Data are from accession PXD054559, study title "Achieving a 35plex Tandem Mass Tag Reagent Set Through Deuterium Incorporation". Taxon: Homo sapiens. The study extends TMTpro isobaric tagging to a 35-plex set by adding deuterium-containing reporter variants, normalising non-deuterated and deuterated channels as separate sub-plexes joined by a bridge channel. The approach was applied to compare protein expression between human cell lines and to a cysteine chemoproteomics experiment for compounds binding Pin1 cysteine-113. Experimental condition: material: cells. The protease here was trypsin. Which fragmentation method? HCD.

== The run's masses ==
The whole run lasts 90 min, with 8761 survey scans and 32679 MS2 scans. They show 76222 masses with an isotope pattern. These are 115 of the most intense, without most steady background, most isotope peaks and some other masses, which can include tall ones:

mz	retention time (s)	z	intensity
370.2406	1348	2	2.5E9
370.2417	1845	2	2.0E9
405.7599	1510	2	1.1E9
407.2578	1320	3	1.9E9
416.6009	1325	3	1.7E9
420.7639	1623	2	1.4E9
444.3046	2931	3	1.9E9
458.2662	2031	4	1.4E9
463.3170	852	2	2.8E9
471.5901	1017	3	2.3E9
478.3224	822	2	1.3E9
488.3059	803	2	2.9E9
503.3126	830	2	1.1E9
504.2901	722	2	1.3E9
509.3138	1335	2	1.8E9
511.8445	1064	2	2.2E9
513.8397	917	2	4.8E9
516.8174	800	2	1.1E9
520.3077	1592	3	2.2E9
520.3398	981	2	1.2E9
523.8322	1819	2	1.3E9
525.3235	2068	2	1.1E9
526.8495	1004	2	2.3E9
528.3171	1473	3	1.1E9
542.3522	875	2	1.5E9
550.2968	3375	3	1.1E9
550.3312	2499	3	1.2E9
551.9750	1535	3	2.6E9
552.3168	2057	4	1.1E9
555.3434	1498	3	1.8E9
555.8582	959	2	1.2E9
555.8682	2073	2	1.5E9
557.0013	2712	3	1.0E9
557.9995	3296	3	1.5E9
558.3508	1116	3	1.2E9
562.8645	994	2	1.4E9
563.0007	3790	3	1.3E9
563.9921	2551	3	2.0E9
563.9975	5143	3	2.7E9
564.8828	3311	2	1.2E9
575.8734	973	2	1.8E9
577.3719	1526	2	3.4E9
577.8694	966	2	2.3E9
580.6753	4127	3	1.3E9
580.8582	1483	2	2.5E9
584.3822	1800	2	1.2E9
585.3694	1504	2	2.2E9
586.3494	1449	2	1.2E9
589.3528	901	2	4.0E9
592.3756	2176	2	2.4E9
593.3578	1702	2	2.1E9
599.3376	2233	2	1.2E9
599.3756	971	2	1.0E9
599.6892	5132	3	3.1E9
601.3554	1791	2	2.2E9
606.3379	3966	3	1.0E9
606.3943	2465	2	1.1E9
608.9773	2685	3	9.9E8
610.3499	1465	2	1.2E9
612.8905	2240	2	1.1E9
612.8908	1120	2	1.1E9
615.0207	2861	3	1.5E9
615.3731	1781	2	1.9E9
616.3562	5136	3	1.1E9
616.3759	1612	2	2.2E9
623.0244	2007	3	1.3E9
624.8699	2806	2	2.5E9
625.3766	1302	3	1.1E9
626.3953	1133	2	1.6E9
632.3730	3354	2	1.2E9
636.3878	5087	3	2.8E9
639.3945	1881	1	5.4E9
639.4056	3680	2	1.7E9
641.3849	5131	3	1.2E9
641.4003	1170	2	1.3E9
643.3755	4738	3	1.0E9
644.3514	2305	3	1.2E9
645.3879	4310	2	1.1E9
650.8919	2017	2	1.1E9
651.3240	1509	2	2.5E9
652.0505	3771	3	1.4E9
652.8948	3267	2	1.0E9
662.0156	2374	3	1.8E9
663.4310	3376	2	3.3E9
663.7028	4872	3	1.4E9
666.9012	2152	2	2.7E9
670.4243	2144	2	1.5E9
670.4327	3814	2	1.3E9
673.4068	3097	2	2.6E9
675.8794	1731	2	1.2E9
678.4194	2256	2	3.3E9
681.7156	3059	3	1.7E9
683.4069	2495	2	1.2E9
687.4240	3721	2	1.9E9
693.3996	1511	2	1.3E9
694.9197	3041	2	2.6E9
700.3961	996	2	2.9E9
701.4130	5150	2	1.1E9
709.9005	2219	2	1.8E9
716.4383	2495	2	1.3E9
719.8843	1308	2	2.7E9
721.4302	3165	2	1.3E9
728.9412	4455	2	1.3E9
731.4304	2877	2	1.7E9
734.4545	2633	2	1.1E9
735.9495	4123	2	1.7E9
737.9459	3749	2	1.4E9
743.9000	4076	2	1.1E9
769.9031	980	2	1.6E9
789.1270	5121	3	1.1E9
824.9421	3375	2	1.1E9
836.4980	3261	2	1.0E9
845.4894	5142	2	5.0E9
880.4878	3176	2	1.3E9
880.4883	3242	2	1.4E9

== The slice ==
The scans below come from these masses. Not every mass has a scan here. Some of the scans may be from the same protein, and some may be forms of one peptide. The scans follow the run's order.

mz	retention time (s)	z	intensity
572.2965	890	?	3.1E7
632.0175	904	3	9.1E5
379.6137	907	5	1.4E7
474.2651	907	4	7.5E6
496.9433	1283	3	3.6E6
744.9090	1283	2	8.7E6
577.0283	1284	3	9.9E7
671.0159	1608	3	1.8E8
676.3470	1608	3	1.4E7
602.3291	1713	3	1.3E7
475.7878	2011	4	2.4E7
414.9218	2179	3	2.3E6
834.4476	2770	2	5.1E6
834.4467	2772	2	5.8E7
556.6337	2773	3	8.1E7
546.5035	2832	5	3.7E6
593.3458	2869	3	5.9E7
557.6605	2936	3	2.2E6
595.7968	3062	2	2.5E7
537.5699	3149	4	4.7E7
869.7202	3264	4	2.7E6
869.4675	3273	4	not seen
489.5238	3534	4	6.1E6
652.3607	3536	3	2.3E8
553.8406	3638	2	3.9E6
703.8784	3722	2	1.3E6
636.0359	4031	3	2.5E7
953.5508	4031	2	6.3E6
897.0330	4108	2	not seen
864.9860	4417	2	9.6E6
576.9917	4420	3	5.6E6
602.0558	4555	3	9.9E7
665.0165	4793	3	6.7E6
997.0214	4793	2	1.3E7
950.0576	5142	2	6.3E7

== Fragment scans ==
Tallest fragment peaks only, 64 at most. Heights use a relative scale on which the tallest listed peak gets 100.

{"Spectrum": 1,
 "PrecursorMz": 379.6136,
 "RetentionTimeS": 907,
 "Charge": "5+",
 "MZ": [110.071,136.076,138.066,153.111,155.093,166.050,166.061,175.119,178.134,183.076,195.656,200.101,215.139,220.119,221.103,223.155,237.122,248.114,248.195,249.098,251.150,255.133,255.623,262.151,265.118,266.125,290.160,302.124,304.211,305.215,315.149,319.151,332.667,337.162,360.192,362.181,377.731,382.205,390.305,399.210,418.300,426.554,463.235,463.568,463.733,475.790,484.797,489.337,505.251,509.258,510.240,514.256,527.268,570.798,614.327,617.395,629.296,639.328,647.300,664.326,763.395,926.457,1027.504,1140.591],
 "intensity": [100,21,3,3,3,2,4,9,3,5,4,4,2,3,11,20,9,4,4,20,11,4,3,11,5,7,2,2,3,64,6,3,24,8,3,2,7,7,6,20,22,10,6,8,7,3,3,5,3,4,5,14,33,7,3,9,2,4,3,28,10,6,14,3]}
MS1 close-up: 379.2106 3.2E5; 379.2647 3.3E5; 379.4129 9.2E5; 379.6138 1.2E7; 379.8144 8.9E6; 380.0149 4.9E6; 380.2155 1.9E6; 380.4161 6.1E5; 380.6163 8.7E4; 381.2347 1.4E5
Top hit: [TMTpro]-LAQHITYVHQHSR
Confidence in the match: very high, 99%
From: DNA replication licensing factor MCM7 (MCM7, P33993)
Fragment ions:
immonium H: 110.071
whole tag: 305.215
y4: 527.268
y5: 664.326
y5^2: 332.667
b1: 418.300
immonium Y: 136.076
y3: 399.210
internal HI-CO: 223.155
y8^2: 514.256
y8: 1027.504
internal HI: 251.150
y2: 262.151
y10^3: 426.554
y6: 763.395
y1: 175.119
b3: 617.395
internal TY-CO: 237.122
internal AQH: 337.162
y7^2: 463.733
y9^2: 570.798
y6^2: 382.205
b4^2: 377.731
internal QH: 266.125
y7: 926.457
a1: 390.305
b2: 489.337
internal TY: 265.118
y4-NH3: 510.240
y4-H2O: 509.258
internal AQ: 200.101
y10^2: 639.328
y9: 1140.591
b6-H2O^2: 475.790
y4-NH3^2: 255.623
b6^2: 484.797
y5-NH3: 647.300
y8-H2O^2: 505.251
internal IT: 215.139

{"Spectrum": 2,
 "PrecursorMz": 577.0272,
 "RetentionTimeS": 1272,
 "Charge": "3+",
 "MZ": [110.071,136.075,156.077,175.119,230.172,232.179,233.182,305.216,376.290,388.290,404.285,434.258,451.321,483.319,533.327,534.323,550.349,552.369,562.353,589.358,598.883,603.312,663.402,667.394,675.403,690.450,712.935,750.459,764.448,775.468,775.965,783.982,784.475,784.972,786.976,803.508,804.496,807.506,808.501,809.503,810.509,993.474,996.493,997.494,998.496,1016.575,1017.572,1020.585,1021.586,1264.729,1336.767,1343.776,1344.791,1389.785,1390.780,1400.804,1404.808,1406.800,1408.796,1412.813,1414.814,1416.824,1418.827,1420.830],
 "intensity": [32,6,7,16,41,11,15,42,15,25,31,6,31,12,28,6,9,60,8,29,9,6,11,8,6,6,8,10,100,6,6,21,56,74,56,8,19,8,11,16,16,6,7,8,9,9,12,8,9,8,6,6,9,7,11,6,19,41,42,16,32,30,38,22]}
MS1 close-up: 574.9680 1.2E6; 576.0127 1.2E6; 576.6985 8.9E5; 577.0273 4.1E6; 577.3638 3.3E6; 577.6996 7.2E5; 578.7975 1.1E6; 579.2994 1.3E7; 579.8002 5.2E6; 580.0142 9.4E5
Top hit: [TMTpro]-VEK[TMTpro]PDTK[TMTpro]
Confidence in the match: very high, 99%
From: Large ribosomal subunit protein eL6 (RPL6, Q02878)
Fragment ions:
y4: 764.448
y2: 552.369
whole tag: 305.216
b1: 404.285
y1: 451.321
b5^2: 589.358
b2: 533.327
a1: 376.290
b3^2: 483.319
y6^2: 663.402
y5^2: 598.883
y3: 667.394

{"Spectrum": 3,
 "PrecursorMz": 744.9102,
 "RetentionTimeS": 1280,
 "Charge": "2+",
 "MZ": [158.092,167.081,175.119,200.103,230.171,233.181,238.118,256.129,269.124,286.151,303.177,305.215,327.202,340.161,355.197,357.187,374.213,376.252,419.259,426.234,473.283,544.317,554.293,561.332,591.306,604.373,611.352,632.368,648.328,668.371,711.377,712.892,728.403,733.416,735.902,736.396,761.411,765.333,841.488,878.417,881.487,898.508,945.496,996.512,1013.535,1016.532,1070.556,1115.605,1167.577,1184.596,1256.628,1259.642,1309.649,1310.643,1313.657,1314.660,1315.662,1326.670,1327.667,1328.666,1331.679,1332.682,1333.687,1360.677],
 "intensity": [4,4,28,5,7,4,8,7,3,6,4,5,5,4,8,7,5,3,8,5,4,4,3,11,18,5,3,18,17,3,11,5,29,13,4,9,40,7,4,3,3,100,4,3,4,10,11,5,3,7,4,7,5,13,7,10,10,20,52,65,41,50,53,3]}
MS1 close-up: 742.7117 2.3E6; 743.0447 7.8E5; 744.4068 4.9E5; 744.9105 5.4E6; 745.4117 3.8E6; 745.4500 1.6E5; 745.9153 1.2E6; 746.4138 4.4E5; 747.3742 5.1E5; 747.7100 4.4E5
Top hit: [TMTpro]-NGDGLPSAVAQR
Confidence in the match: very high, 99%
From: Nucleoporin NUP188 (NUP188, Q5SRE5)
Fragment ions:
y9: 898.508
b5: 761.411
y7: 728.403
y1: 175.119
b3: 591.306
b4: 648.328
a5: 733.416
y11: 1070.556
y7-NH3: 711.377
b8: 1016.532
p-NH3^2: 736.396
b1: 419.259
internal PSA-H2O: 238.118
internal GLPS: 355.197
y3-NH3: 357.187
internal PSA: 256.129
y2-NH3: 286.151
y3: 374.213
whole tag: 305.215
internal PSAVA: 426.234
internal AQ: 200.103
b9: 1115.605
y10: 1013.535
p-H2O^2: 735.902
y8: 841.488
y1-NH3: 158.092
y5: 544.317
b7: 945.496
y4: 473.283
y2: 303.177
y9-NH3: 881.487
y10-NH3: 996.512
internal PSAVAQ: 554.293

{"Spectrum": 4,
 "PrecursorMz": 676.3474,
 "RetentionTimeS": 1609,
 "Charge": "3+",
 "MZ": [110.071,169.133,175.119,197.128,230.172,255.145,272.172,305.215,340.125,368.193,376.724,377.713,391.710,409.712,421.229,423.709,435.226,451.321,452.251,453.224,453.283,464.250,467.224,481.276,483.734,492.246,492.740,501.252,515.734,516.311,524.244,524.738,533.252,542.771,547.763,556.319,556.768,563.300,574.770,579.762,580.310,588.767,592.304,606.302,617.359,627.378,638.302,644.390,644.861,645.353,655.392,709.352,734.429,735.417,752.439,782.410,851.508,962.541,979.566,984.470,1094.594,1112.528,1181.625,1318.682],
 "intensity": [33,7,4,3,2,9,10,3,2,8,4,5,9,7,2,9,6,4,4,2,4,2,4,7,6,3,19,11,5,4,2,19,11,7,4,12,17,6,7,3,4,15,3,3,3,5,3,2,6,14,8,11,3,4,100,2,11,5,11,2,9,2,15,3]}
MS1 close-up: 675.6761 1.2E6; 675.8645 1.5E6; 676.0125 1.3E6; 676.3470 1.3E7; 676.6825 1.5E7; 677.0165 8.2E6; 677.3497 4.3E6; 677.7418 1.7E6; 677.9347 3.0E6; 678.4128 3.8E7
Top hit: [TMTpro]-M[Oxidation]QEHSDQVPVGNIPR
Confidence in the match: very high, 99%
From: DNA replication licensing factor MCM7 (MCM7, P33993)
Fragment ions:
y7: 752.439
immonium H: 110.071
b6^2: 524.738
b7^2: 588.767
y11: 1181.625
b3-CH4SO: 645.353
y5: 556.319
b3: 709.352
y8: 851.508
y9: 979.566
y2: 272.172
y10: 1094.594
b4^2: 423.709
y2-NH3: 255.145
internal PVGN: 368.193
y6: 655.392
internal PVGNI: 481.276
internal VP-CO: 169.133
y9-NH3: 962.541
b6-H2O^2: 515.734
y7-NH3: 735.417
y7^2: 376.724
b2: 580.310
b1: 452.251
b5^2: 467.224
y1: 175.119
b2-CH4SO: 516.311
y12: 1318.682
b8^2: 638.302
b7-H2O^2: 579.762
whole tag: 305.215
internal VP: 197.128
b4-CH4SO: 782.410
b6-CH4SO: 984.470
internal HSD: 340.125
b7-CH4SO: 1112.528

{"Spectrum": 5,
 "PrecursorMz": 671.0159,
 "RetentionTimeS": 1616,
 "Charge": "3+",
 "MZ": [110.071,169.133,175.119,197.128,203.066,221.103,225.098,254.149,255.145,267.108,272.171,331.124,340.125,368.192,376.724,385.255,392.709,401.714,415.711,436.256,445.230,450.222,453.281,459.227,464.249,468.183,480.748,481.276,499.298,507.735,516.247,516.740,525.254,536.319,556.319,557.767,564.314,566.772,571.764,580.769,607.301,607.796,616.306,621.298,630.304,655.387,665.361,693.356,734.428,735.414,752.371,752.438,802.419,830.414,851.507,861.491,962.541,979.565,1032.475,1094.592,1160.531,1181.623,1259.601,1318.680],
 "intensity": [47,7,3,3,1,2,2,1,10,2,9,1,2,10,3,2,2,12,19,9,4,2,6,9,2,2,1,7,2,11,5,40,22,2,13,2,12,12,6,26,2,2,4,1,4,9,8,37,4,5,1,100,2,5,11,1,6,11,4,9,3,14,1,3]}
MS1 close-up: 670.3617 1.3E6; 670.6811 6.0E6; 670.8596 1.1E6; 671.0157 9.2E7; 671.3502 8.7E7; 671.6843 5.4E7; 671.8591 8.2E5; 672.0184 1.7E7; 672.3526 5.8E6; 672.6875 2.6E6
Against scan 4, this peptide measures about 15.99 Da lighter. Recurring here: scan 4's y6, y7, y7^2, y8, y9, y10, y11 and y12. Shifted by that mass, divided by the ion's charge: that scan's b1 to 436.256, b2 to 564.314, b3 to 693.356, b4^2 to 415.711, b5^2 to 459.227.
Top hit: [TMTpro]-MQEHSDQVPVGNIPR
Confidence in the match: very high, 99%
From: DNA replication licensing factor MCM7 (MCM7, P33993)
Fragment ions:
y7: 752.438
immonium H: 110.071
b6^2: 516.740
b3: 693.356
b7^2: 580.769
b4^2: 415.711
y11: 1181.623
y5: 556.319
b2: 564.314
y9: 979.565
b6-H2O^2: 507.735
y8: 851.507
y2-NH3: 255.145
internal PVGN: 368.192
b5^2: 459.227
y2: 272.171
b1: 436.256
y10: 1094.592
y6: 655.387
a3: 665.361
internal VP-CO: 169.133
internal PVGNI: 481.276
y9-NH3: 962.541
b7-H2O^2: 571.764
y7-NH3: 735.414
b4: 830.414
b8^2: 630.304
b6: 1032.475
y1: 175.119
b7: 1160.531
internal VP: 197.128
y7^2: 376.724
y12: 1318.680
internal HSD: 340.125
internal HSDQ: 468.183
b5-H2O^2: 450.222
internal HS: 225.098
y3: 385.255
a4: 802.419
internal EH: 267.108
y4: 499.298
a2: 536.319
internal SDQ: 331.124
b8: 1259.601
b8-H2O^2: 621.298
internal SD: 203.066
internal PVG: 254.149

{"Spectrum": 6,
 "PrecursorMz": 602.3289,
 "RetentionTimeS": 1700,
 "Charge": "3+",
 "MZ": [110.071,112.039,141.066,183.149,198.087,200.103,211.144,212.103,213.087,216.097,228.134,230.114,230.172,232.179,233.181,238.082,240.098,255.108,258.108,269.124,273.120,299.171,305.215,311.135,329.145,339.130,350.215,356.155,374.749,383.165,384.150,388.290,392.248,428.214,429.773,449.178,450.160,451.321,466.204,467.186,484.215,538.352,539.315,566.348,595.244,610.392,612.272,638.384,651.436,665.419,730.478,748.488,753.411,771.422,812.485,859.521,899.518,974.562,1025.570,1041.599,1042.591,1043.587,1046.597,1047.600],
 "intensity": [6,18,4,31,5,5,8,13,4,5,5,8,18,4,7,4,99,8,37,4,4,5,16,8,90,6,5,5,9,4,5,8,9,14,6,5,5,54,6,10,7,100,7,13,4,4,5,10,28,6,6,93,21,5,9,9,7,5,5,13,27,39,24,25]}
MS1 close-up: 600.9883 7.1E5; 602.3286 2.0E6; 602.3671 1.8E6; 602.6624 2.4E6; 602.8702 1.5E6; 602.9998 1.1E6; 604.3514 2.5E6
Top hit: [Acetyl]-SQAVQTNGTQPLSK[TMTpro]
Confidence in the match: very high, 99%
From: E3 ubiquitin-protein ligase RING2 (RNF2, Q99496)
Fragment ions:
y2: 538.352
b2-H2O: 240.098
y4: 748.488
b3: 329.145
y1: 451.321
b2: 258.108
internal PL-CO: 183.149
y3: 651.436
whole tag: 305.215
b4: 428.214
y4^2: 374.749
y5-NH3: 859.521
internal PL: 211.144
internal TNG-H2O: 255.108
a2: 230.114
b3-H2O: 311.135
y5-H2O^2: 429.773
y4-H2O: 730.478
internal QAV: 299.171
internal TN: 216.097
internal VQ: 228.134
internal TN-H2O: 198.087
internal QA: 200.103
internal TNG: 273.120

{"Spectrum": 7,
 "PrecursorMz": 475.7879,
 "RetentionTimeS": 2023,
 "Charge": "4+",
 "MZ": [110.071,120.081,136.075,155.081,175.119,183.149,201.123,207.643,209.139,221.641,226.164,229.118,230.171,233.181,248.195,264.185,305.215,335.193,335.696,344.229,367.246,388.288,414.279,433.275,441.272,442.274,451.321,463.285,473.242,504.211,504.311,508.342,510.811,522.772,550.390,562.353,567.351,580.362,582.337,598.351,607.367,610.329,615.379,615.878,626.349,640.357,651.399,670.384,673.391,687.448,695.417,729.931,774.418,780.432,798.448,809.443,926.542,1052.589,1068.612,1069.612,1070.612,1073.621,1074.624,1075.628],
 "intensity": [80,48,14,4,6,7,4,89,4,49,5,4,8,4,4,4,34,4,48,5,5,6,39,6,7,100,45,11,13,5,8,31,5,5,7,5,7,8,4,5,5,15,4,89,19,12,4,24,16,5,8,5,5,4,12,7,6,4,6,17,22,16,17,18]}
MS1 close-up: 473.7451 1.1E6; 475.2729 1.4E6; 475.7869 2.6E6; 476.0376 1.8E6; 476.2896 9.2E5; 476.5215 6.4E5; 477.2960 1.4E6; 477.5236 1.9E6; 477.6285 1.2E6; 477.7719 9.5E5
Top hit: [TMTpro]-HLDPIRENLGK[TMTpro]
Confidence in the match: very high, 99%
From: Receptor-interacting serine/threonine-protein kinase 1 (RIPK1, Q13546)
Fragment ions:
b1: 442.274
y8^2: 615.878
immonium H: 110.071
b1^2: 221.641
b3^2: 335.696
y1: 451.321
a1: 414.279
whole tag: 305.215
y2: 508.342
b3: 670.384
y9^2: 673.391
internal PIREN: 610.329
b8^2: 640.357
y7^2: 567.351
y10^2: 729.931
internal PIR: 367.246
y8-NH3^2: 607.367
y6^2: 510.811
y1^2: 226.164
internal LD: 229.118
internal LD-CO: 201.123

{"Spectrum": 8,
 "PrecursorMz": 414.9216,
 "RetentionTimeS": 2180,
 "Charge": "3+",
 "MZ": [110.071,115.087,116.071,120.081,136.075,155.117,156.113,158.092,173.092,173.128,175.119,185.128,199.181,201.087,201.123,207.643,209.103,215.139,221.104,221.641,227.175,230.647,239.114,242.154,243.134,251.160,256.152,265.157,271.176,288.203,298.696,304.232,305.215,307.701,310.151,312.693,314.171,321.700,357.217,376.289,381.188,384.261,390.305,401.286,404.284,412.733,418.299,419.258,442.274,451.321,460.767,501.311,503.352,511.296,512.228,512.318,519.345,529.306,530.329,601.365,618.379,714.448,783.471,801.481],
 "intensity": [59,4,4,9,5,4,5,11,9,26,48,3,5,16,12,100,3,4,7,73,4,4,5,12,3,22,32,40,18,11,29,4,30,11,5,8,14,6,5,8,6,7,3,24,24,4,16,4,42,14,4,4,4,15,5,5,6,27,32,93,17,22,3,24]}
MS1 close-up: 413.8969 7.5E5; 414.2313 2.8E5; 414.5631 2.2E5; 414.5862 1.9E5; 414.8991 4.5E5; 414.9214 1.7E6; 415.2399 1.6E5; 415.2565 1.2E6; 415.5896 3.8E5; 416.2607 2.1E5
Top hit: [TMTpro]-HSLAEILR
Confidence in the match: very high, 99%
From: ATP-dependent DNA helicase DDX31 (DDX31, Q9H8H2)
Fragment ions:
y5: 601.365
b1^2: 221.641
immonium H: 110.071
y1: 175.119
b1: 442.274
b2^2: 265.157
b2-H2O^2: 256.152
y4: 530.329
whole tag: 305.215
b2: 529.306
internal SL-CO: 173.128
y3: 401.286
y7: 801.481
y6: 714.448
y2-NH3: 271.176
internal AE: 201.087
b2-H2O: 511.296
internal LAE: 314.171
internal SL: 201.123
y2: 288.203
y1-NH3: 158.092
internal AE-CO: 173.092
b3-H2O^2: 312.693
y3-NH3: 384.261
b3^2: 321.700
b4^2: 357.217
internal IL-CO: 199.181
y4-H2O: 512.318
b5-H2O^2: 412.733
a2: 501.311
internal IL: 227.175
internal EI-CO: 215.139
internal EI: 243.134
y7-H2O: 783.471
internal LA: 185.128

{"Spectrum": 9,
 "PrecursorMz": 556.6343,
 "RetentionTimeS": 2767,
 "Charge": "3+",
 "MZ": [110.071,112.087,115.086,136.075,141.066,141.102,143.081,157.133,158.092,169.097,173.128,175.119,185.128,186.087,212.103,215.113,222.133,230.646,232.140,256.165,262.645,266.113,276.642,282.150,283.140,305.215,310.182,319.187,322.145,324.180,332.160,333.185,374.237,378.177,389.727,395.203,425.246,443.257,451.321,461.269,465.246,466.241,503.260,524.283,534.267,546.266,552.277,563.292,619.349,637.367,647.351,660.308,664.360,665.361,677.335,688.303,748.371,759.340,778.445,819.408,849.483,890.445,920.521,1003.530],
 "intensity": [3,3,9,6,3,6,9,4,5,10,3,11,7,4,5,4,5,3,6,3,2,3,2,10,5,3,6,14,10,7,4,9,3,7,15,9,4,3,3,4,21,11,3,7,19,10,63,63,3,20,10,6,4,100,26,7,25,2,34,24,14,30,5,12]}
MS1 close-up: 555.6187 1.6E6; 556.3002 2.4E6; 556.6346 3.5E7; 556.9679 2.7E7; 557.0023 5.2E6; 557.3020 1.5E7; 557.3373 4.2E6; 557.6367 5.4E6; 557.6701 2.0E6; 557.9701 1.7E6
Top hit: [TMTpro]-C[Carbamidomethyl]SILAAANPAYGR
Confidence in the match: very high, 99%
From: DNA replication licensing factor MCM7 (MCM7, P33993)
Fragment ions:
b3: 665.361
y5: 563.292
b2: 552.277
b4: 778.445
y9: 890.445
y6: 677.335
y7: 748.371
y8: 819.408
b1: 465.246
a3: 637.367
b2-H2O: 534.267
b5: 849.483
y10: 1003.530
y4: 466.241
y1: 175.119
internal PA: 169.097
y5^2: 282.150
b3-H2O: 647.351
y5-NH3: 546.266
internal AA-CO: 115.086
internal AA: 143.081
y3: 395.203
a2: 524.283
internal LA: 185.128
y3-NH3: 378.177
y2: 232.140
immonium Y: 136.075
y6-NH3: 660.308
internal PA-CO: 141.102
y1-NH3: 158.092
internal NP: 212.103
b6: 920.521
internal ANP: 283.140
internal AN: 186.087
internal PAY: 332.160
internal LA-CO: 157.133
y2-NH3: 215.113
whole tag: 305.215
internal LAA: 256.165
immonium R-NH3: 112.087

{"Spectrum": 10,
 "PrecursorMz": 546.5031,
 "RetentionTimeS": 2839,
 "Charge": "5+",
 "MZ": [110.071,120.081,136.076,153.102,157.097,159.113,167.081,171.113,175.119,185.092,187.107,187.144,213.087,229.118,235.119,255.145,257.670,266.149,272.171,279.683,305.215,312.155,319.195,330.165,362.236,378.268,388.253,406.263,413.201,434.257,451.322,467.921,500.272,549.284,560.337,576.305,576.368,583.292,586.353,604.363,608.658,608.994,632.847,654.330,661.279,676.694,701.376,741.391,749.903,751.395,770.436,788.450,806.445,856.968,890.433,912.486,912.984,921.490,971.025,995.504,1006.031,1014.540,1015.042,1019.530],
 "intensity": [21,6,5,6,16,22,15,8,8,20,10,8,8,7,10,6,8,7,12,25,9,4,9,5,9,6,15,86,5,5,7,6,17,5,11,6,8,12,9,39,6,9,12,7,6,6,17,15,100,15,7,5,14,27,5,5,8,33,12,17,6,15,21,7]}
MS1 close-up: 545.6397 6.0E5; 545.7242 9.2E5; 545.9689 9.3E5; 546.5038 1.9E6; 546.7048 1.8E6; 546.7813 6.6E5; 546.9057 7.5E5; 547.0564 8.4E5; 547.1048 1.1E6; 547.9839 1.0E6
Top hit: [TMTpro]-TPTPSVETLPHLRPFPASSHPR
Confidence in the match: very high, 99%
From: Calmodulin-regulated spectrin-associated protein 1 (CAMSAP1, Q5T5Y3)
Fragment ions:
y13^2: 749.903
b1: 406.263
b3: 604.363
y16^2: 921.490
y15^2: 856.968
internal SV-CO: 159.113
y18^2 M+1: 1015.042
immonium H: 110.071
internal PS: 185.092
y13^3: 500.272
y9: 995.504
y12^2: 701.376
internal PS-CO: 157.097
internal PS-H2O: 167.081
y13-NH3^2: 741.391
y18^2: 1014.540
y14^2: 806.445
y2: 272.171
y11^2: 632.847
y5: 583.292
y17^2: 971.025
internal PH: 235.119
internal SV: 187.107
b3-H2O: 586.353
whole tag: 305.215
y1: 175.119
a3: 576.368
y16-NH3^2: 912.984
internal VE: 229.118
b5-H2O: 770.436
y6: 654.330
a1: 378.268
y2-NH3: 255.145
immonium F: 120.081
y18-NH3^2: 1006.031
y10^2: 576.305
y18^3: 676.694
y12^3: 467.921
y16-H2O^2: 912.486
b5: 788.450
internal PSVE: 413.201
internal VET: 330.165
internal VET-H2O: 312.155

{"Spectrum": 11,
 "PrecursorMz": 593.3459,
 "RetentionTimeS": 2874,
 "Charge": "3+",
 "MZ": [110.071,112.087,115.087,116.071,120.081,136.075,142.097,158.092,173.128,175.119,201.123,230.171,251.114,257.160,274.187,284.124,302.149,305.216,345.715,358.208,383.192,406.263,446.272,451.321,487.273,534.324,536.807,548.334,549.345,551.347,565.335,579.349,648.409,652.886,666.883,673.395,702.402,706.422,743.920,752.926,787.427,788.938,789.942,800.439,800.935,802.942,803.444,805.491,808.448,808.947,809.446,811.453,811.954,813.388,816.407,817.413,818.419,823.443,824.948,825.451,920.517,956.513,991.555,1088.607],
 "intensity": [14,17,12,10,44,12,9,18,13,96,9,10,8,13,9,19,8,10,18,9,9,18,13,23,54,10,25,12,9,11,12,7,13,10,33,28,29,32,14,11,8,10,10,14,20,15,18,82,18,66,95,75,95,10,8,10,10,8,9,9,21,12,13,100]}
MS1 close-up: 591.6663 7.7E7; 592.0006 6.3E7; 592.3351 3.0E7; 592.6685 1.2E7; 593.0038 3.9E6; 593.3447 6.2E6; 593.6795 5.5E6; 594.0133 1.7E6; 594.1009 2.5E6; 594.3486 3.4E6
Top hit: [TMTpro]-TQRPADVIFATVR
Confidence in the match: very high, 99%
From: DNA replication licensing factor MCM7 (MCM7, P33993)
Fragment ions:
y10: 1088.607
y1: 175.119
y7: 805.491
b6^2: 487.273
immonium F: 120.081
b9^2: 666.883
y6: 706.422
b10^2: 702.402
b3-NH3: 673.395
b7^2: 536.807
y8: 920.517
internal PAD: 284.124
b1: 406.263
y1-NH3: 158.092
b3^2: 345.715
immonium R-NH3: 112.087
b11-H2O^2: 743.920
y2-NH3: 257.160
internal TV-CO: 173.128
y4: 446.272
y9: 991.555
b6-NH3: 956.513
b11^2: 752.926
b2: 534.324
whole tag: 305.216
y3-NH3: 358.208
y2: 274.187
internal PADV: 383.192
internal TV: 201.123

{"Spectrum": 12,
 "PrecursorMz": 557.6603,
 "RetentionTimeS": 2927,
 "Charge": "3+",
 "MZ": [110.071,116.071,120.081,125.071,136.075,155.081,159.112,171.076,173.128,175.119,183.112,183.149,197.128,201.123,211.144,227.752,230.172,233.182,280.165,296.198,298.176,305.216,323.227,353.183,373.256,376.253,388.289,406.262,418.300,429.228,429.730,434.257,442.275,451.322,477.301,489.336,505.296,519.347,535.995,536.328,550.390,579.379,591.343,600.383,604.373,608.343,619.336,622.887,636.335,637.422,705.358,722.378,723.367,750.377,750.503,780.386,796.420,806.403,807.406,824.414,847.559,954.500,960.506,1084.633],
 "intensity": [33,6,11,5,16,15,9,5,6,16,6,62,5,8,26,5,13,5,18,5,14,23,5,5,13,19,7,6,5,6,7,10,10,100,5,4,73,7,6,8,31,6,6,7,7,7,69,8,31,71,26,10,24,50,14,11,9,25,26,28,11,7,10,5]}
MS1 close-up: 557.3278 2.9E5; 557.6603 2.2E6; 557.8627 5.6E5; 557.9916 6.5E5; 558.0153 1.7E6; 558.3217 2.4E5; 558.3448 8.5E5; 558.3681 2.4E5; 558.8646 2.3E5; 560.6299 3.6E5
Top hit: [TMTpro]-AEMSTPLSVK[TMTpro]
Confidence in the match: very high, 99%
From: Receptor-interacting serine/threonine-protein kinase 1 (RIPK1, Q13546)
Fragment ions:
y1: 451.322
b2: 505.296
y3: 637.422
internal PL-CO: 183.149
b3: 636.335
y2: 550.390
b5: 824.414
internal PL: 211.144
b4-H2O: 705.358
b5-H2O: 806.403
b4: 723.367
whole tag: 305.216
b1: 376.253
internal PLS-H2O: 280.165
y4: 750.503
internal PLS: 298.176
y5: 847.559
a5: 796.420
internal LS: 201.123
a3: 608.343
internal LS-H2O: 183.112
internal LS-CO: 173.128
a2: 477.301

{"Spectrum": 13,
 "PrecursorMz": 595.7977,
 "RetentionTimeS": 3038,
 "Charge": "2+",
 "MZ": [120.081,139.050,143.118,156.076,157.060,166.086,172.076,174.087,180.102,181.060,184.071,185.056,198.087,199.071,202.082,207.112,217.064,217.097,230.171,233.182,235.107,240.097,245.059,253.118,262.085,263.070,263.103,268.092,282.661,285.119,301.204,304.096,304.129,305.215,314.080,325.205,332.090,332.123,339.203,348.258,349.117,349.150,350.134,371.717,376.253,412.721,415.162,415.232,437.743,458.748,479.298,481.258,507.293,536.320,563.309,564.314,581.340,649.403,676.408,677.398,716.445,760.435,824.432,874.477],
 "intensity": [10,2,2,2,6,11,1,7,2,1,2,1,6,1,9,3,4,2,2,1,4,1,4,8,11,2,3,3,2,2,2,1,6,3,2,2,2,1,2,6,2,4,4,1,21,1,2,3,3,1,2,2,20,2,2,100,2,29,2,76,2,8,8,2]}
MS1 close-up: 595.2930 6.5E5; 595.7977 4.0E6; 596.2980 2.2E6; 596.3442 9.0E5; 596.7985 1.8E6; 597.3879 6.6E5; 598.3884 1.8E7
Top hit: [TMTpro]-AMGIM[Oxidation]NSF
Confidence in the match: very high, 99%
From: Histone H2B type 1-D (H2BC5, P58876) (or a close relative)
Fragment ions:
b3: 564.314
b4: 677.398
a4: 649.403
b1: 376.253
b2: 507.293
y1: 166.086
internal M[Oxidation]N: 262.085
immonium F: 120.081
internal NS: 202.082
y2: 253.118
b5: 824.432
b5-CH4SO: 760.435
internal NS-CO: 174.087
a1: 348.258
y2-H2O: 235.107
y3-NH3: 350.134
y3-H2O: 349.150
whole tag: 305.215
internal M[Oxidation]NS: 349.117
a2: 479.298
b6-CH4SO: 874.477
internal NS-H2O: 184.071
a3: 536.320

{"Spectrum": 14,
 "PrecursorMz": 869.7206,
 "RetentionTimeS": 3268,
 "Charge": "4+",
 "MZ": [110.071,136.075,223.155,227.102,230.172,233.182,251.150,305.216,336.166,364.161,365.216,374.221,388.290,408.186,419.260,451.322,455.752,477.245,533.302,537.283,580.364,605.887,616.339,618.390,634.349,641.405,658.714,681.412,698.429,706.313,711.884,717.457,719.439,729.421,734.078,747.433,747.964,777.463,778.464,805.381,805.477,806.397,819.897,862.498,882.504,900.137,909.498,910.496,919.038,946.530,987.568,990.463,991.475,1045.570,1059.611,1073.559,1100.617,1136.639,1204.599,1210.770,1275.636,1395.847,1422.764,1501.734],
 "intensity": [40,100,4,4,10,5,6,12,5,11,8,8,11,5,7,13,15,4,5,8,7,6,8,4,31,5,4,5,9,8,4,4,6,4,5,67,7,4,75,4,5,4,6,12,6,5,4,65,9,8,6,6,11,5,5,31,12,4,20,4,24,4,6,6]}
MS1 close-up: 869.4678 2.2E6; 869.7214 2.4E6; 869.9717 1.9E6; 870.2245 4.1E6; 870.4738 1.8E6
Top hit: [TMTpro]-NGGTLYYMAPEHLNDVNAK[TMTpro]PTEK[TMTpro] selected as M+1
Confidence in the match: very high, 99%
From: Receptor-interacting serine/threonine-protein kinase 1 (RIPK1, Q13546)
Fragment ions:
immonium Y: 136.075
y4: 778.464
b5: 747.433
b6: 910.496
immonium H: 110.071
b7: 1073.559
b4: 634.349
b9: 1275.636
b8: 1204.599
y1: 451.322
y10^2: 862.498
whole tag: 305.216
y14^2: 1100.617
internal PEH: 364.161
y11^2: 919.038
y7^2: 698.429
b4-H2O: 616.339
internal PEHLND: 706.313
y8^2: 747.964
b1: 419.260
y2: 580.364
a6: 882.504
y5^2: 605.887
y12^2: 987.568
b12^2: 819.897
b11: 1501.734
internal HL: 251.150
a5: 719.439
y3: 681.412
y14^3: 734.078
y6^2: 641.405
a7: 1045.570
y9^2: 805.477
b3: 533.302
internal PEHL: 477.245
internal VNAK[TMTpro]: 717.457
internal NAK[TMTpro]: 618.390
y5: 1210.770
internal HL-CO: 223.155
y12^3: 658.714
y7: 1395.847
b5-H2O: 729.421
internal PE: 227.102

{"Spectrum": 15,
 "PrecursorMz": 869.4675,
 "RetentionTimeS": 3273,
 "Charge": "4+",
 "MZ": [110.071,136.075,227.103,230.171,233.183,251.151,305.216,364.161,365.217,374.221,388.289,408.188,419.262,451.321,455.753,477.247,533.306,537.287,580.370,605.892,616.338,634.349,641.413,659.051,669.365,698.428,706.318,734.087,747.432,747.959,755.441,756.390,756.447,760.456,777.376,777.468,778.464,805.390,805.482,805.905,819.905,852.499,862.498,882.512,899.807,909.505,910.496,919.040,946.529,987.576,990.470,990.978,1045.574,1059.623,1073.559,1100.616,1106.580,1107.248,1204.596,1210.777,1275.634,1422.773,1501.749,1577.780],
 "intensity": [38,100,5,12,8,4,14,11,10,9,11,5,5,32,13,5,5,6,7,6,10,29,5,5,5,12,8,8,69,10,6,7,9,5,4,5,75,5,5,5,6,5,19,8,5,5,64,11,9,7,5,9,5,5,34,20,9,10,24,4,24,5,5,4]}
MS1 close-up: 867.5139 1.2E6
Top hit: [TMTpro]-NGGTLYYMAPEHLNDVNAK[TMTpro]PTEK[TMTpro]
Confidence in the match: very high, 99%
From: Receptor-interacting serine/threonine-protein kinase 1 (RIPK1, Q13546)
Fragment ions:
immonium Y: 136.075
y4: 778.464
b5: 747.432
b6: 910.496
immonium H: 110.071
b7: 1073.559
y1: 451.321
b4: 634.349
b9: 1275.634
b8: 1204.596
y14^2: 1100.616
y10^2: 862.498
whole tag: 305.216
y7^2: 698.428
internal PEH: 364.161
y11^2: 919.040
y8^2: 747.959
b4-H2O: 616.338
b15^2: 990.978
y14^3: 734.087
internal PEHLND: 706.318
y2: 580.370
y12^2: 987.576
b12^2: 819.905
y5^2: 605.892
b3: 533.306
b11: 1501.749
internal PEHL: 477.247
b1: 419.262
y9^2: 805.482
y6^2: 641.413
y4-H2O: 760.456
internal PE: 227.103
b19^3: 899.807
internal HL: 251.151
y5: 1210.777

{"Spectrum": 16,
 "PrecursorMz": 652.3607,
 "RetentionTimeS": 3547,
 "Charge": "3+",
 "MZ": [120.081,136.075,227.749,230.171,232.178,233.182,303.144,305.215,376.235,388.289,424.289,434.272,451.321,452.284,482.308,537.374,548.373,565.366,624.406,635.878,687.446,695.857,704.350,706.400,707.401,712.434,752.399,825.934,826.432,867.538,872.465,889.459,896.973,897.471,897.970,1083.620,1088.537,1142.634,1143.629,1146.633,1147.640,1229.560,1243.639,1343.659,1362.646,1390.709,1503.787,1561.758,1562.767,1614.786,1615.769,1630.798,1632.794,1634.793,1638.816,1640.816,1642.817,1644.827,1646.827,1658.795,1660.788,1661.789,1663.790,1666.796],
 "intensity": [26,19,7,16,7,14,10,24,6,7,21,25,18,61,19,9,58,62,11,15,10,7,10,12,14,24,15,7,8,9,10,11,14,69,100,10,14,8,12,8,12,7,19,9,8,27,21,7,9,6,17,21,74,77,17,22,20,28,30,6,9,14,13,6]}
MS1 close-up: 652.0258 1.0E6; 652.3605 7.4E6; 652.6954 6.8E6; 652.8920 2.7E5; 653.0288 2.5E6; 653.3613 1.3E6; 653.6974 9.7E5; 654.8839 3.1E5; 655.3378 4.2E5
Top hit: [TMTpro]-FLFC[Carbamidomethyl]SEYRPK[TMTpro]
Confidence in the match: very high, 99%
From: High mobility group protein B1 (HMGB1, P09429) (or a close relative)
Fragment ions:
b2: 565.366
b1: 452.284
y2: 548.373
y8: 1390.709
immonium F: 120.081
y4^2: 434.272
b3: 712.434
whole tag: 305.215
y9: 1503.787
a1: 424.289
y7: 1243.639
immonium Y: 136.075
y1: 451.321
y9^2: 752.399
b6: 1088.537
b8^2: 704.350
y6: 1083.620
y3-NH3: 687.446
b4: 872.465
y4: 867.538
a2: 537.374
y8^2: 695.857

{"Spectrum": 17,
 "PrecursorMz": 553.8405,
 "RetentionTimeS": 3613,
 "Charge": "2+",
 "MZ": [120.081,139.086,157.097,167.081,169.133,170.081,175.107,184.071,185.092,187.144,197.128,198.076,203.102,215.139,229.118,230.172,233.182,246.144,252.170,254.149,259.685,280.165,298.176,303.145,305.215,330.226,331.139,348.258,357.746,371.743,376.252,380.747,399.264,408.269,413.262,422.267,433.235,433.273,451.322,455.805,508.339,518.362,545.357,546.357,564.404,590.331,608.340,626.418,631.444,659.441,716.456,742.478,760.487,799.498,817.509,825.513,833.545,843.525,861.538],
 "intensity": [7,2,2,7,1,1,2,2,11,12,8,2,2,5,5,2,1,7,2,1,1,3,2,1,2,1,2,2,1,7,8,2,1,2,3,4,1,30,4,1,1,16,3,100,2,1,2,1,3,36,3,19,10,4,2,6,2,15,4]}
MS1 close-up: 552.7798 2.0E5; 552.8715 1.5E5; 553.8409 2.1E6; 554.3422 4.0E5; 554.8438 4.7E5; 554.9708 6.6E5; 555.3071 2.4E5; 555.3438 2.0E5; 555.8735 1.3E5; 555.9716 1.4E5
Top hit: [TMTpro]-AGILTTLN
Confidence in the match: very high, 99%
From: DNA replication licensing factor MCM7 (MCM7, P33993)
Fragment ions:
b3: 546.357
b4: 659.441
b2: 433.273
b5-H2O: 742.478
a3: 518.362
b6-H2O: 843.525
internal LT-CO: 187.144
internal TT-H2O: 185.092
b5: 760.487
b1: 376.252
internal LT-H2O: 197.128
y2: 246.144
y2-NH3: 229.118
internal LT: 215.139
b6: 861.538
a4: 631.444
whole tag: 305.215
internal TT-CO: 175.107
a1: 348.258
internal TT: 203.102
a6: 833.545

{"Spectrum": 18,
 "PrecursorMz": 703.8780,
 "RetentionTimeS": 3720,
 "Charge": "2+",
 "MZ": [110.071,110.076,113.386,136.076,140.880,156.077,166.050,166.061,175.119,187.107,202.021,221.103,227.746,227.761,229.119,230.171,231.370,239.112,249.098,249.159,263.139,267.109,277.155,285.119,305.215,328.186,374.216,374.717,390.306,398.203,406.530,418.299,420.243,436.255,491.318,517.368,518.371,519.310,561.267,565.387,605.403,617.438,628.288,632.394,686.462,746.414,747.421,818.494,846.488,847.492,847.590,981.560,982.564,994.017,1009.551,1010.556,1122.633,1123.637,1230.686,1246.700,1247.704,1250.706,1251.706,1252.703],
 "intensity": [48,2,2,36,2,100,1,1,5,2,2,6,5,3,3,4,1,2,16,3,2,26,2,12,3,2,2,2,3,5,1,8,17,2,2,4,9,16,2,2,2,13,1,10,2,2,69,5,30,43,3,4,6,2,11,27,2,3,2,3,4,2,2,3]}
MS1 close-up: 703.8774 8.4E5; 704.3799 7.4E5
Top hit: [TMTpro]-DVLDVYIEH
Confidence in the match: very high, 99%
From: DNA replication licensing factor MCM7 (MCM7, P33993)
Fragment ions:
y1: 156.077
b4: 747.421
immonium H: 110.071
immonium Y: 136.076
b5: 846.488
y2-H2O: 267.109
b1: 420.243
b2: 519.310
y2: 285.119
b6: 1009.551
b3: 632.394
y3: 398.203
a5: 818.494
a6: 981.560
internal LD: 229.119
internal YI-CO: 249.159
whole tag: 305.215
internal VY: 263.139
b7: 1122.633
internal VLD: 328.186
y4: 561.267
a2: 491.318
internal YI: 277.155

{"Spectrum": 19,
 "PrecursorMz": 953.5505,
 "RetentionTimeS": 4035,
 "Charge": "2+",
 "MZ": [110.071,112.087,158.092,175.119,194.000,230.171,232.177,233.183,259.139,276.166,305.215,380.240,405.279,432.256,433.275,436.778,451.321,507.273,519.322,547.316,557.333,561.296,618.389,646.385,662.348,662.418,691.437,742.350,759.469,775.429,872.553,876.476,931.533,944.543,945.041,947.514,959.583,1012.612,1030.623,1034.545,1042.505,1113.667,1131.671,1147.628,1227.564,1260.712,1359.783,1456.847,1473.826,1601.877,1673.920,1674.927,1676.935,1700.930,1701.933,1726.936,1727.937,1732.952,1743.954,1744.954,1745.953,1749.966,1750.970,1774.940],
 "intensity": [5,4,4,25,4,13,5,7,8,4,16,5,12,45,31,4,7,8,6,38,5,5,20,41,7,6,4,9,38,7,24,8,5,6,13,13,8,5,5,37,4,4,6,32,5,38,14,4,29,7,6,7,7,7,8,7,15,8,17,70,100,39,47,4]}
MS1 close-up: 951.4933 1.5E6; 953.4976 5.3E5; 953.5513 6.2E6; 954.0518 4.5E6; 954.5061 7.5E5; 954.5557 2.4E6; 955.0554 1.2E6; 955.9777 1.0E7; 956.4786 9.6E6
Top hit: [TMTpro]-QNVLLSATLTEGVTR
Confidence in the match: very high, 99%
From: ATP-dependent DNA helicase DDX31 (DDX31, Q9H8H2)
Fragment ions:
y4: 432.256
b3: 646.385
b4: 759.469
y12: 1260.712
b2: 547.316
y10: 1034.545
y11: 1147.628
b1: 433.275
y14: 1473.826
y1: 175.119
b5: 872.553
a3: 618.389
whole tag: 305.215
y13: 1359.783
p-NH3^2: 945.041
y9: 947.514
a1: 405.279
y8: 876.476
b6: 959.583
y2-NH3: 259.139
y6: 662.348
y7: 775.429
b8: 1131.671
p-H2O^2: 944.543
a2: 519.322
b7: 1030.623
b7-H2O: 1012.612
y5: 561.296
b8-H2O: 1113.667
y1-NH3: 158.092
y2: 276.166
immonium R-NH3: 112.087

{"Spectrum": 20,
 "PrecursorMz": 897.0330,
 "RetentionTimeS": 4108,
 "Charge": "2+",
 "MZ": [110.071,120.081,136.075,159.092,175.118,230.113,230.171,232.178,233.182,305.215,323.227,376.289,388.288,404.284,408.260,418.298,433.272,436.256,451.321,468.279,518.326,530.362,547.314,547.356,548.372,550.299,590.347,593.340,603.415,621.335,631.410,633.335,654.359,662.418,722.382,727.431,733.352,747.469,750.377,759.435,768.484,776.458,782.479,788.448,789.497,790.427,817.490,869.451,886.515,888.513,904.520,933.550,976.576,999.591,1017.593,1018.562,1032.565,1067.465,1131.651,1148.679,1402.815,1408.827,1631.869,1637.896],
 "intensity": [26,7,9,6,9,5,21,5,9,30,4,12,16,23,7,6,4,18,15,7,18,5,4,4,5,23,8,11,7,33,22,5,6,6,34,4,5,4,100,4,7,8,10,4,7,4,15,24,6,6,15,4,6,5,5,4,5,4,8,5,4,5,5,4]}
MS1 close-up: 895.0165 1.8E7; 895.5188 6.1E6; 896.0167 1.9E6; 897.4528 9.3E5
Top hit: [TMTpro]-VNLWSINK[TMTpro]PN
Confidence in the match: very high, 99%
From: Katanin p80 WD40 repeat-containing subunit B1 (KATNB1, Q9BVA0)
Fragment ions:
whole tag: 305.215
b1: 404.284
b3: 631.410
b2: 518.326
b4: 817.490
b5: 904.520
a1: 376.289
b8^2: 782.479
b7: 1131.651
y4: 776.458
a4: 789.497
a3: 603.415
y6: 976.576
b5-H2O: 886.515
p-NH3^2: 888.513
immonium W: 159.092
y3: 662.418
y2: 230.113
b6-H2O: 999.591
y4-NH3: 759.435
internal SINK[TMTpro]: 747.469

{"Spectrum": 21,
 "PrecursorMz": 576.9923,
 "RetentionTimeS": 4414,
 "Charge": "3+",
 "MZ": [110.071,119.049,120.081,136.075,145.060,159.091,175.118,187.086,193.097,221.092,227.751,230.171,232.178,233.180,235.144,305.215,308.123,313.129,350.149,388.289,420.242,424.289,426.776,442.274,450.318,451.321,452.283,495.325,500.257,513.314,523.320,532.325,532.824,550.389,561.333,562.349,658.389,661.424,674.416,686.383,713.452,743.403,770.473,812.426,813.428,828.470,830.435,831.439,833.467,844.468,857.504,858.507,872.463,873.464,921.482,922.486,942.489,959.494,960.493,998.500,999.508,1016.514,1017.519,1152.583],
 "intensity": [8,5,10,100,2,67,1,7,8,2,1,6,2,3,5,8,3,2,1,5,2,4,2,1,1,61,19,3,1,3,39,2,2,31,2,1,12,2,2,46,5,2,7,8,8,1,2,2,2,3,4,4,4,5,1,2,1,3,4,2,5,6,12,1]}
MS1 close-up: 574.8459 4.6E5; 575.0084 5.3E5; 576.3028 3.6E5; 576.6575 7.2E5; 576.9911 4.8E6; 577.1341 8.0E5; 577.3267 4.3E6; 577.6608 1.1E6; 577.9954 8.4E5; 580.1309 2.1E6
Top hit: [TMTpro]-FAYWSGYVK[TMTpro]
Confidence in the match: very high, 99%
From: Nucleoporin NUP188 (NUP188, Q5SRE5)
Fragment ions:
immonium Y: 136.075
immonium W: 159.091
y1: 451.321
b3: 686.383
b2: 523.320
y2: 550.389
b1: 452.283
a3: 658.389
immonium F: 120.081
internal GY-CO: 193.097
whole tag: 305.215
y4: 770.473
b6: 1016.514
y3: 713.452
y5 M+1: 858.507
y5: 857.504
a1: 424.289
b4: 872.463
a2: 495.325
a4: 844.468
b5: 959.494
internal SGY: 308.123
b6-H2O: 998.500
internal GY: 221.092
internal SG: 145.060
internal YW: 350.149

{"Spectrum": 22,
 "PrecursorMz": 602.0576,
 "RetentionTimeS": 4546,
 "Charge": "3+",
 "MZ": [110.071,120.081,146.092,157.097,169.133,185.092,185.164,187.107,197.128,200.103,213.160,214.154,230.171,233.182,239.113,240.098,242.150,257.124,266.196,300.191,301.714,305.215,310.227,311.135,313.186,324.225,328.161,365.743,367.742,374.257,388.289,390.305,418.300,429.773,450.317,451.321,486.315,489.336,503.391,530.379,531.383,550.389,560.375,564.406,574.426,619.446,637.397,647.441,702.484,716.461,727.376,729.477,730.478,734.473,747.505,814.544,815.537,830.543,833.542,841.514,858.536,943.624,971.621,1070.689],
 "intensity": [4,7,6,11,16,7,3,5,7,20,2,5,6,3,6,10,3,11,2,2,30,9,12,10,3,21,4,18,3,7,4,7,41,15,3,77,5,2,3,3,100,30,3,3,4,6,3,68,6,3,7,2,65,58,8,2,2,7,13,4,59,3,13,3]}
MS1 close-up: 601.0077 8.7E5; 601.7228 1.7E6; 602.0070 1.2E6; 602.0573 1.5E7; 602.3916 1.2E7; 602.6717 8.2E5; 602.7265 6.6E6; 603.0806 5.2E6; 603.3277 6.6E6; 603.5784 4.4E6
Top hit: [TMTpro]-LLAQQLVSPVK[TMTpro]
Confidence in the match: very high, 99%
From: Malonyl-CoA-acyl carrier protein transacylase, mitochondrial (MCAT, Q8IVS2)
Fragment ions:
b2: 531.383
y1: 451.321
y3: 647.441
b4: 730.478
b5: 858.536
y4: 734.473
b1: 418.300
y2: 550.389
y3^2: 324.225
internal AQ: 200.103
internal PV-CO: 169.133
y5: 833.542
b6: 971.621
internal QQ: 257.124
internal SP-CO: 157.097
whole tag: 305.215
internal SP: 185.092
a5: 830.543
a1: 390.305
internal PV: 197.128
a4: 702.484
internal VS: 187.107
internal QL-CO: 214.154
internal AQQ: 328.161
a3: 574.426
b5-NH3: 841.514
y4^2: 367.742
internal QL: 242.150
internal LV-CO: 185.164
a2: 503.391
y4-H2O: 716.461
y9^2: 637.397
a6: 943.624
internal LAQ: 313.186
b7: 1070.689
internal LVS: 300.191
internal LV: 213.160
y5-H2O: 815.537

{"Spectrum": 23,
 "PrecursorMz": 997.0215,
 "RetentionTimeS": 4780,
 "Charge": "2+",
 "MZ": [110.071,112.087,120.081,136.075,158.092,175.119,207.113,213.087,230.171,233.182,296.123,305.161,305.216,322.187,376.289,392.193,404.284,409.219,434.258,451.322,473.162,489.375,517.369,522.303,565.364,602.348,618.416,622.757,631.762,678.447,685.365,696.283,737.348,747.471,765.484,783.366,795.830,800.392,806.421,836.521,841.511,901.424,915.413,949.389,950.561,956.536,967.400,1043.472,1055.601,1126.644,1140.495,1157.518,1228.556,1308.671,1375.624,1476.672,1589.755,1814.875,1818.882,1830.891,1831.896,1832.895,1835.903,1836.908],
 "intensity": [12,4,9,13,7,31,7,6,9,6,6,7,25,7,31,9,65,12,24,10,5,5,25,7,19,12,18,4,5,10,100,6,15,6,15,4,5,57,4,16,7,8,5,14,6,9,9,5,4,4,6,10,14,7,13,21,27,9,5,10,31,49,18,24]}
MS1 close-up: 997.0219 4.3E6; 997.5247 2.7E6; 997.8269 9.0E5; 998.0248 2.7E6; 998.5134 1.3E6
Top hit: [TMTpro]-VITFANQDDYISFR
Confidence in the match: very high, 99%
From: U3 small nucleolar ribonucleoprotein protein IMP4 (IMP4, Q96G21)
Fragment ions:
y5: 685.365
b1: 404.284
y6: 800.392
y1: 175.119
a1: 376.289
y13: 1589.755
whole tag: 305.216
b2: 517.369
y12: 1476.672
b3: 618.416
b5: 836.521
b4: 765.484
y10: 1228.556
y11: 1375.624
immonium Y: 136.075
y3: 409.219
y9: 1157.518
immonium F: 120.081
y3-NH3: 392.193
y2-NH3: 305.161
y1-NH3: 158.092
y4: 522.303
b9: 1308.671
y2: 322.187
b6: 950.561
b4-H2O: 747.471
y9-NH3: 1140.495
y7: 915.413
y8: 1043.472
a2: 489.375
internal NQDD: 473.162
immonium R-NH3: 112.087
y6-NH3: 783.366

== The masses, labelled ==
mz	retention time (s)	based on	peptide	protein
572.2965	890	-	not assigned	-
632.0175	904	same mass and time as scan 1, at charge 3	[TMTpro]-LAQHITYVHQHSR	MCM7
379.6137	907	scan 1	[TMTpro]-LAQHITYVHQHSR	MCM7
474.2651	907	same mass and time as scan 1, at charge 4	[TMTpro]-LAQHITYVHQHSR	MCM7
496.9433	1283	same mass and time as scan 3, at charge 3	[TMTpro]-NGDGLPSAVAQR	NUP188
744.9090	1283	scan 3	[TMTpro]-NGDGLPSAVAQR	NUP188
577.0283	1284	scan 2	[TMTpro]-VEK[TMTpro]PDTK[TMTpro]	RPL6
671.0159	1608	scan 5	[TMTpro]-MQEHSDQVPVGNIPR	MCM7
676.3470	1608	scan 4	[TMTpro]-M[Oxidation]QEHSDQVPVGNIPR	MCM7
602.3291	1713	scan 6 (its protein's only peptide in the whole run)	[Acetyl]-SQAVQTNGTQPLSK[TMTpro]	RNF2 (rests on one peptide)
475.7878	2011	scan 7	[TMTpro]-HLDPIRENLGK[TMTpro]	RIPK1
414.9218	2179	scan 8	[TMTpro]-HSLAEILR	DDX31
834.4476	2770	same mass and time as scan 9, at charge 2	[TMTpro]-C[Carbamidomethyl]SILAAANPAYGR	MCM7
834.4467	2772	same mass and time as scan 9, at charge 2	[TMTpro]-C[Carbamidomethyl]SILAAANPAYGR	MCM7
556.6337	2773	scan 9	[TMTpro]-C[Carbamidomethyl]SILAAANPAYGR	MCM7
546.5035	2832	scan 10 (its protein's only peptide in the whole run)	[TMTpro]-TPTPSVETLPHLRPFPASSHPR	CAMSAP1 (rests on one peptide)
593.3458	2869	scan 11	[TMTpro]-TQRPADVIFATVR	MCM7
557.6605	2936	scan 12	[TMTpro]-AEMSTPLSVK[TMTpro]	RIPK1
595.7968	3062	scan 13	[TMTpro]-AMGIM[Oxidation]NSF	H2BC5 (or a close relative)
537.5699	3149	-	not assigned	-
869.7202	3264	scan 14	[TMTpro]-NGGTLYYMAPEHLNDVNAK[TMTpro]PTEK[TMTpro] selected as M+1	RIPK1
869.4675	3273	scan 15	[TMTpro]-NGGTLYYMAPEHLNDVNAK[TMTpro]PTEK[TMTpro]	RIPK1
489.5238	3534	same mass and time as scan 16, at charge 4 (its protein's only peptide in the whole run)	[TMTpro]-FLFC[Carbamidomethyl]SEYRPK[TMTpro]	HMGB1 (or a close relative) (rests on one peptide)
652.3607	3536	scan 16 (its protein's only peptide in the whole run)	[TMTpro]-FLFC[Carbamidomethyl]SEYRPK[TMTpro]	HMGB1 (or a close relative) (rests on one peptide)
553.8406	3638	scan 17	[TMTpro]-AGILTTLN	MCM7
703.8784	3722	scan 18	[TMTpro]-DVLDVYIEH	MCM7
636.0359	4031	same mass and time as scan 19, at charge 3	[TMTpro]-QNVLLSATLTEGVTR	DDX31
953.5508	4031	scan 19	[TMTpro]-QNVLLSATLTEGVTR	DDX31
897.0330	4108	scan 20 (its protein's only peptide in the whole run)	[TMTpro]-VNLWSINK[TMTpro]PN	KATNB1 (rests on one peptide)
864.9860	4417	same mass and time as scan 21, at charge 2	[TMTpro]-FAYWSGYVK[TMTpro]	NUP188
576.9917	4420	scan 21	[TMTpro]-FAYWSGYVK[TMTpro]	NUP188
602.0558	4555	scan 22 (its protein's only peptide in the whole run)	[TMTpro]-LLAQQLVSPVK[TMTpro]	MCAT (rests on one peptide)
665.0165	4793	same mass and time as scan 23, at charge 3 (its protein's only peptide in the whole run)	[TMTpro]-VITFANQDDYISFR	IMP4 (rests on one peptide)
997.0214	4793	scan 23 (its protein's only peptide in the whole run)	[TMTpro]-VITFANQDDYISFR	IMP4 (rests on one peptide)
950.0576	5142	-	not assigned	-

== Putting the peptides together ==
- Scans 1, 4, 5, 9, 11, 17 and 18: 6 peptides of DNA replication licensing factor MCM7 (MCM7, P33993). These scans cover residues 97-105, 237-251, 472-479, 482-494, 533-545 and 654-666 of its 719 residues.
- Scans 3 and 21: 2 peptides of Nucleoporin NUP188 (NUP188, Q5SRE5). These scans cover residues 1072-1080 and 1506-1517 of its 1749 residues.
- Scans 7, 12, 14 and 15: 3 peptides of Receptor-interacting serine/threonine-protein kinase 1 (RIPK1, Q13546). These scans cover residues 106-115, 186-208 and 586-596 of its 671 residues.
- Scans 8 and 19: 2 peptides of ATP-dependent DNA helicase DDX31 (DDX31, Q9H8H2). These scans cover residues 417-431 and 781-788 of its 851 residues.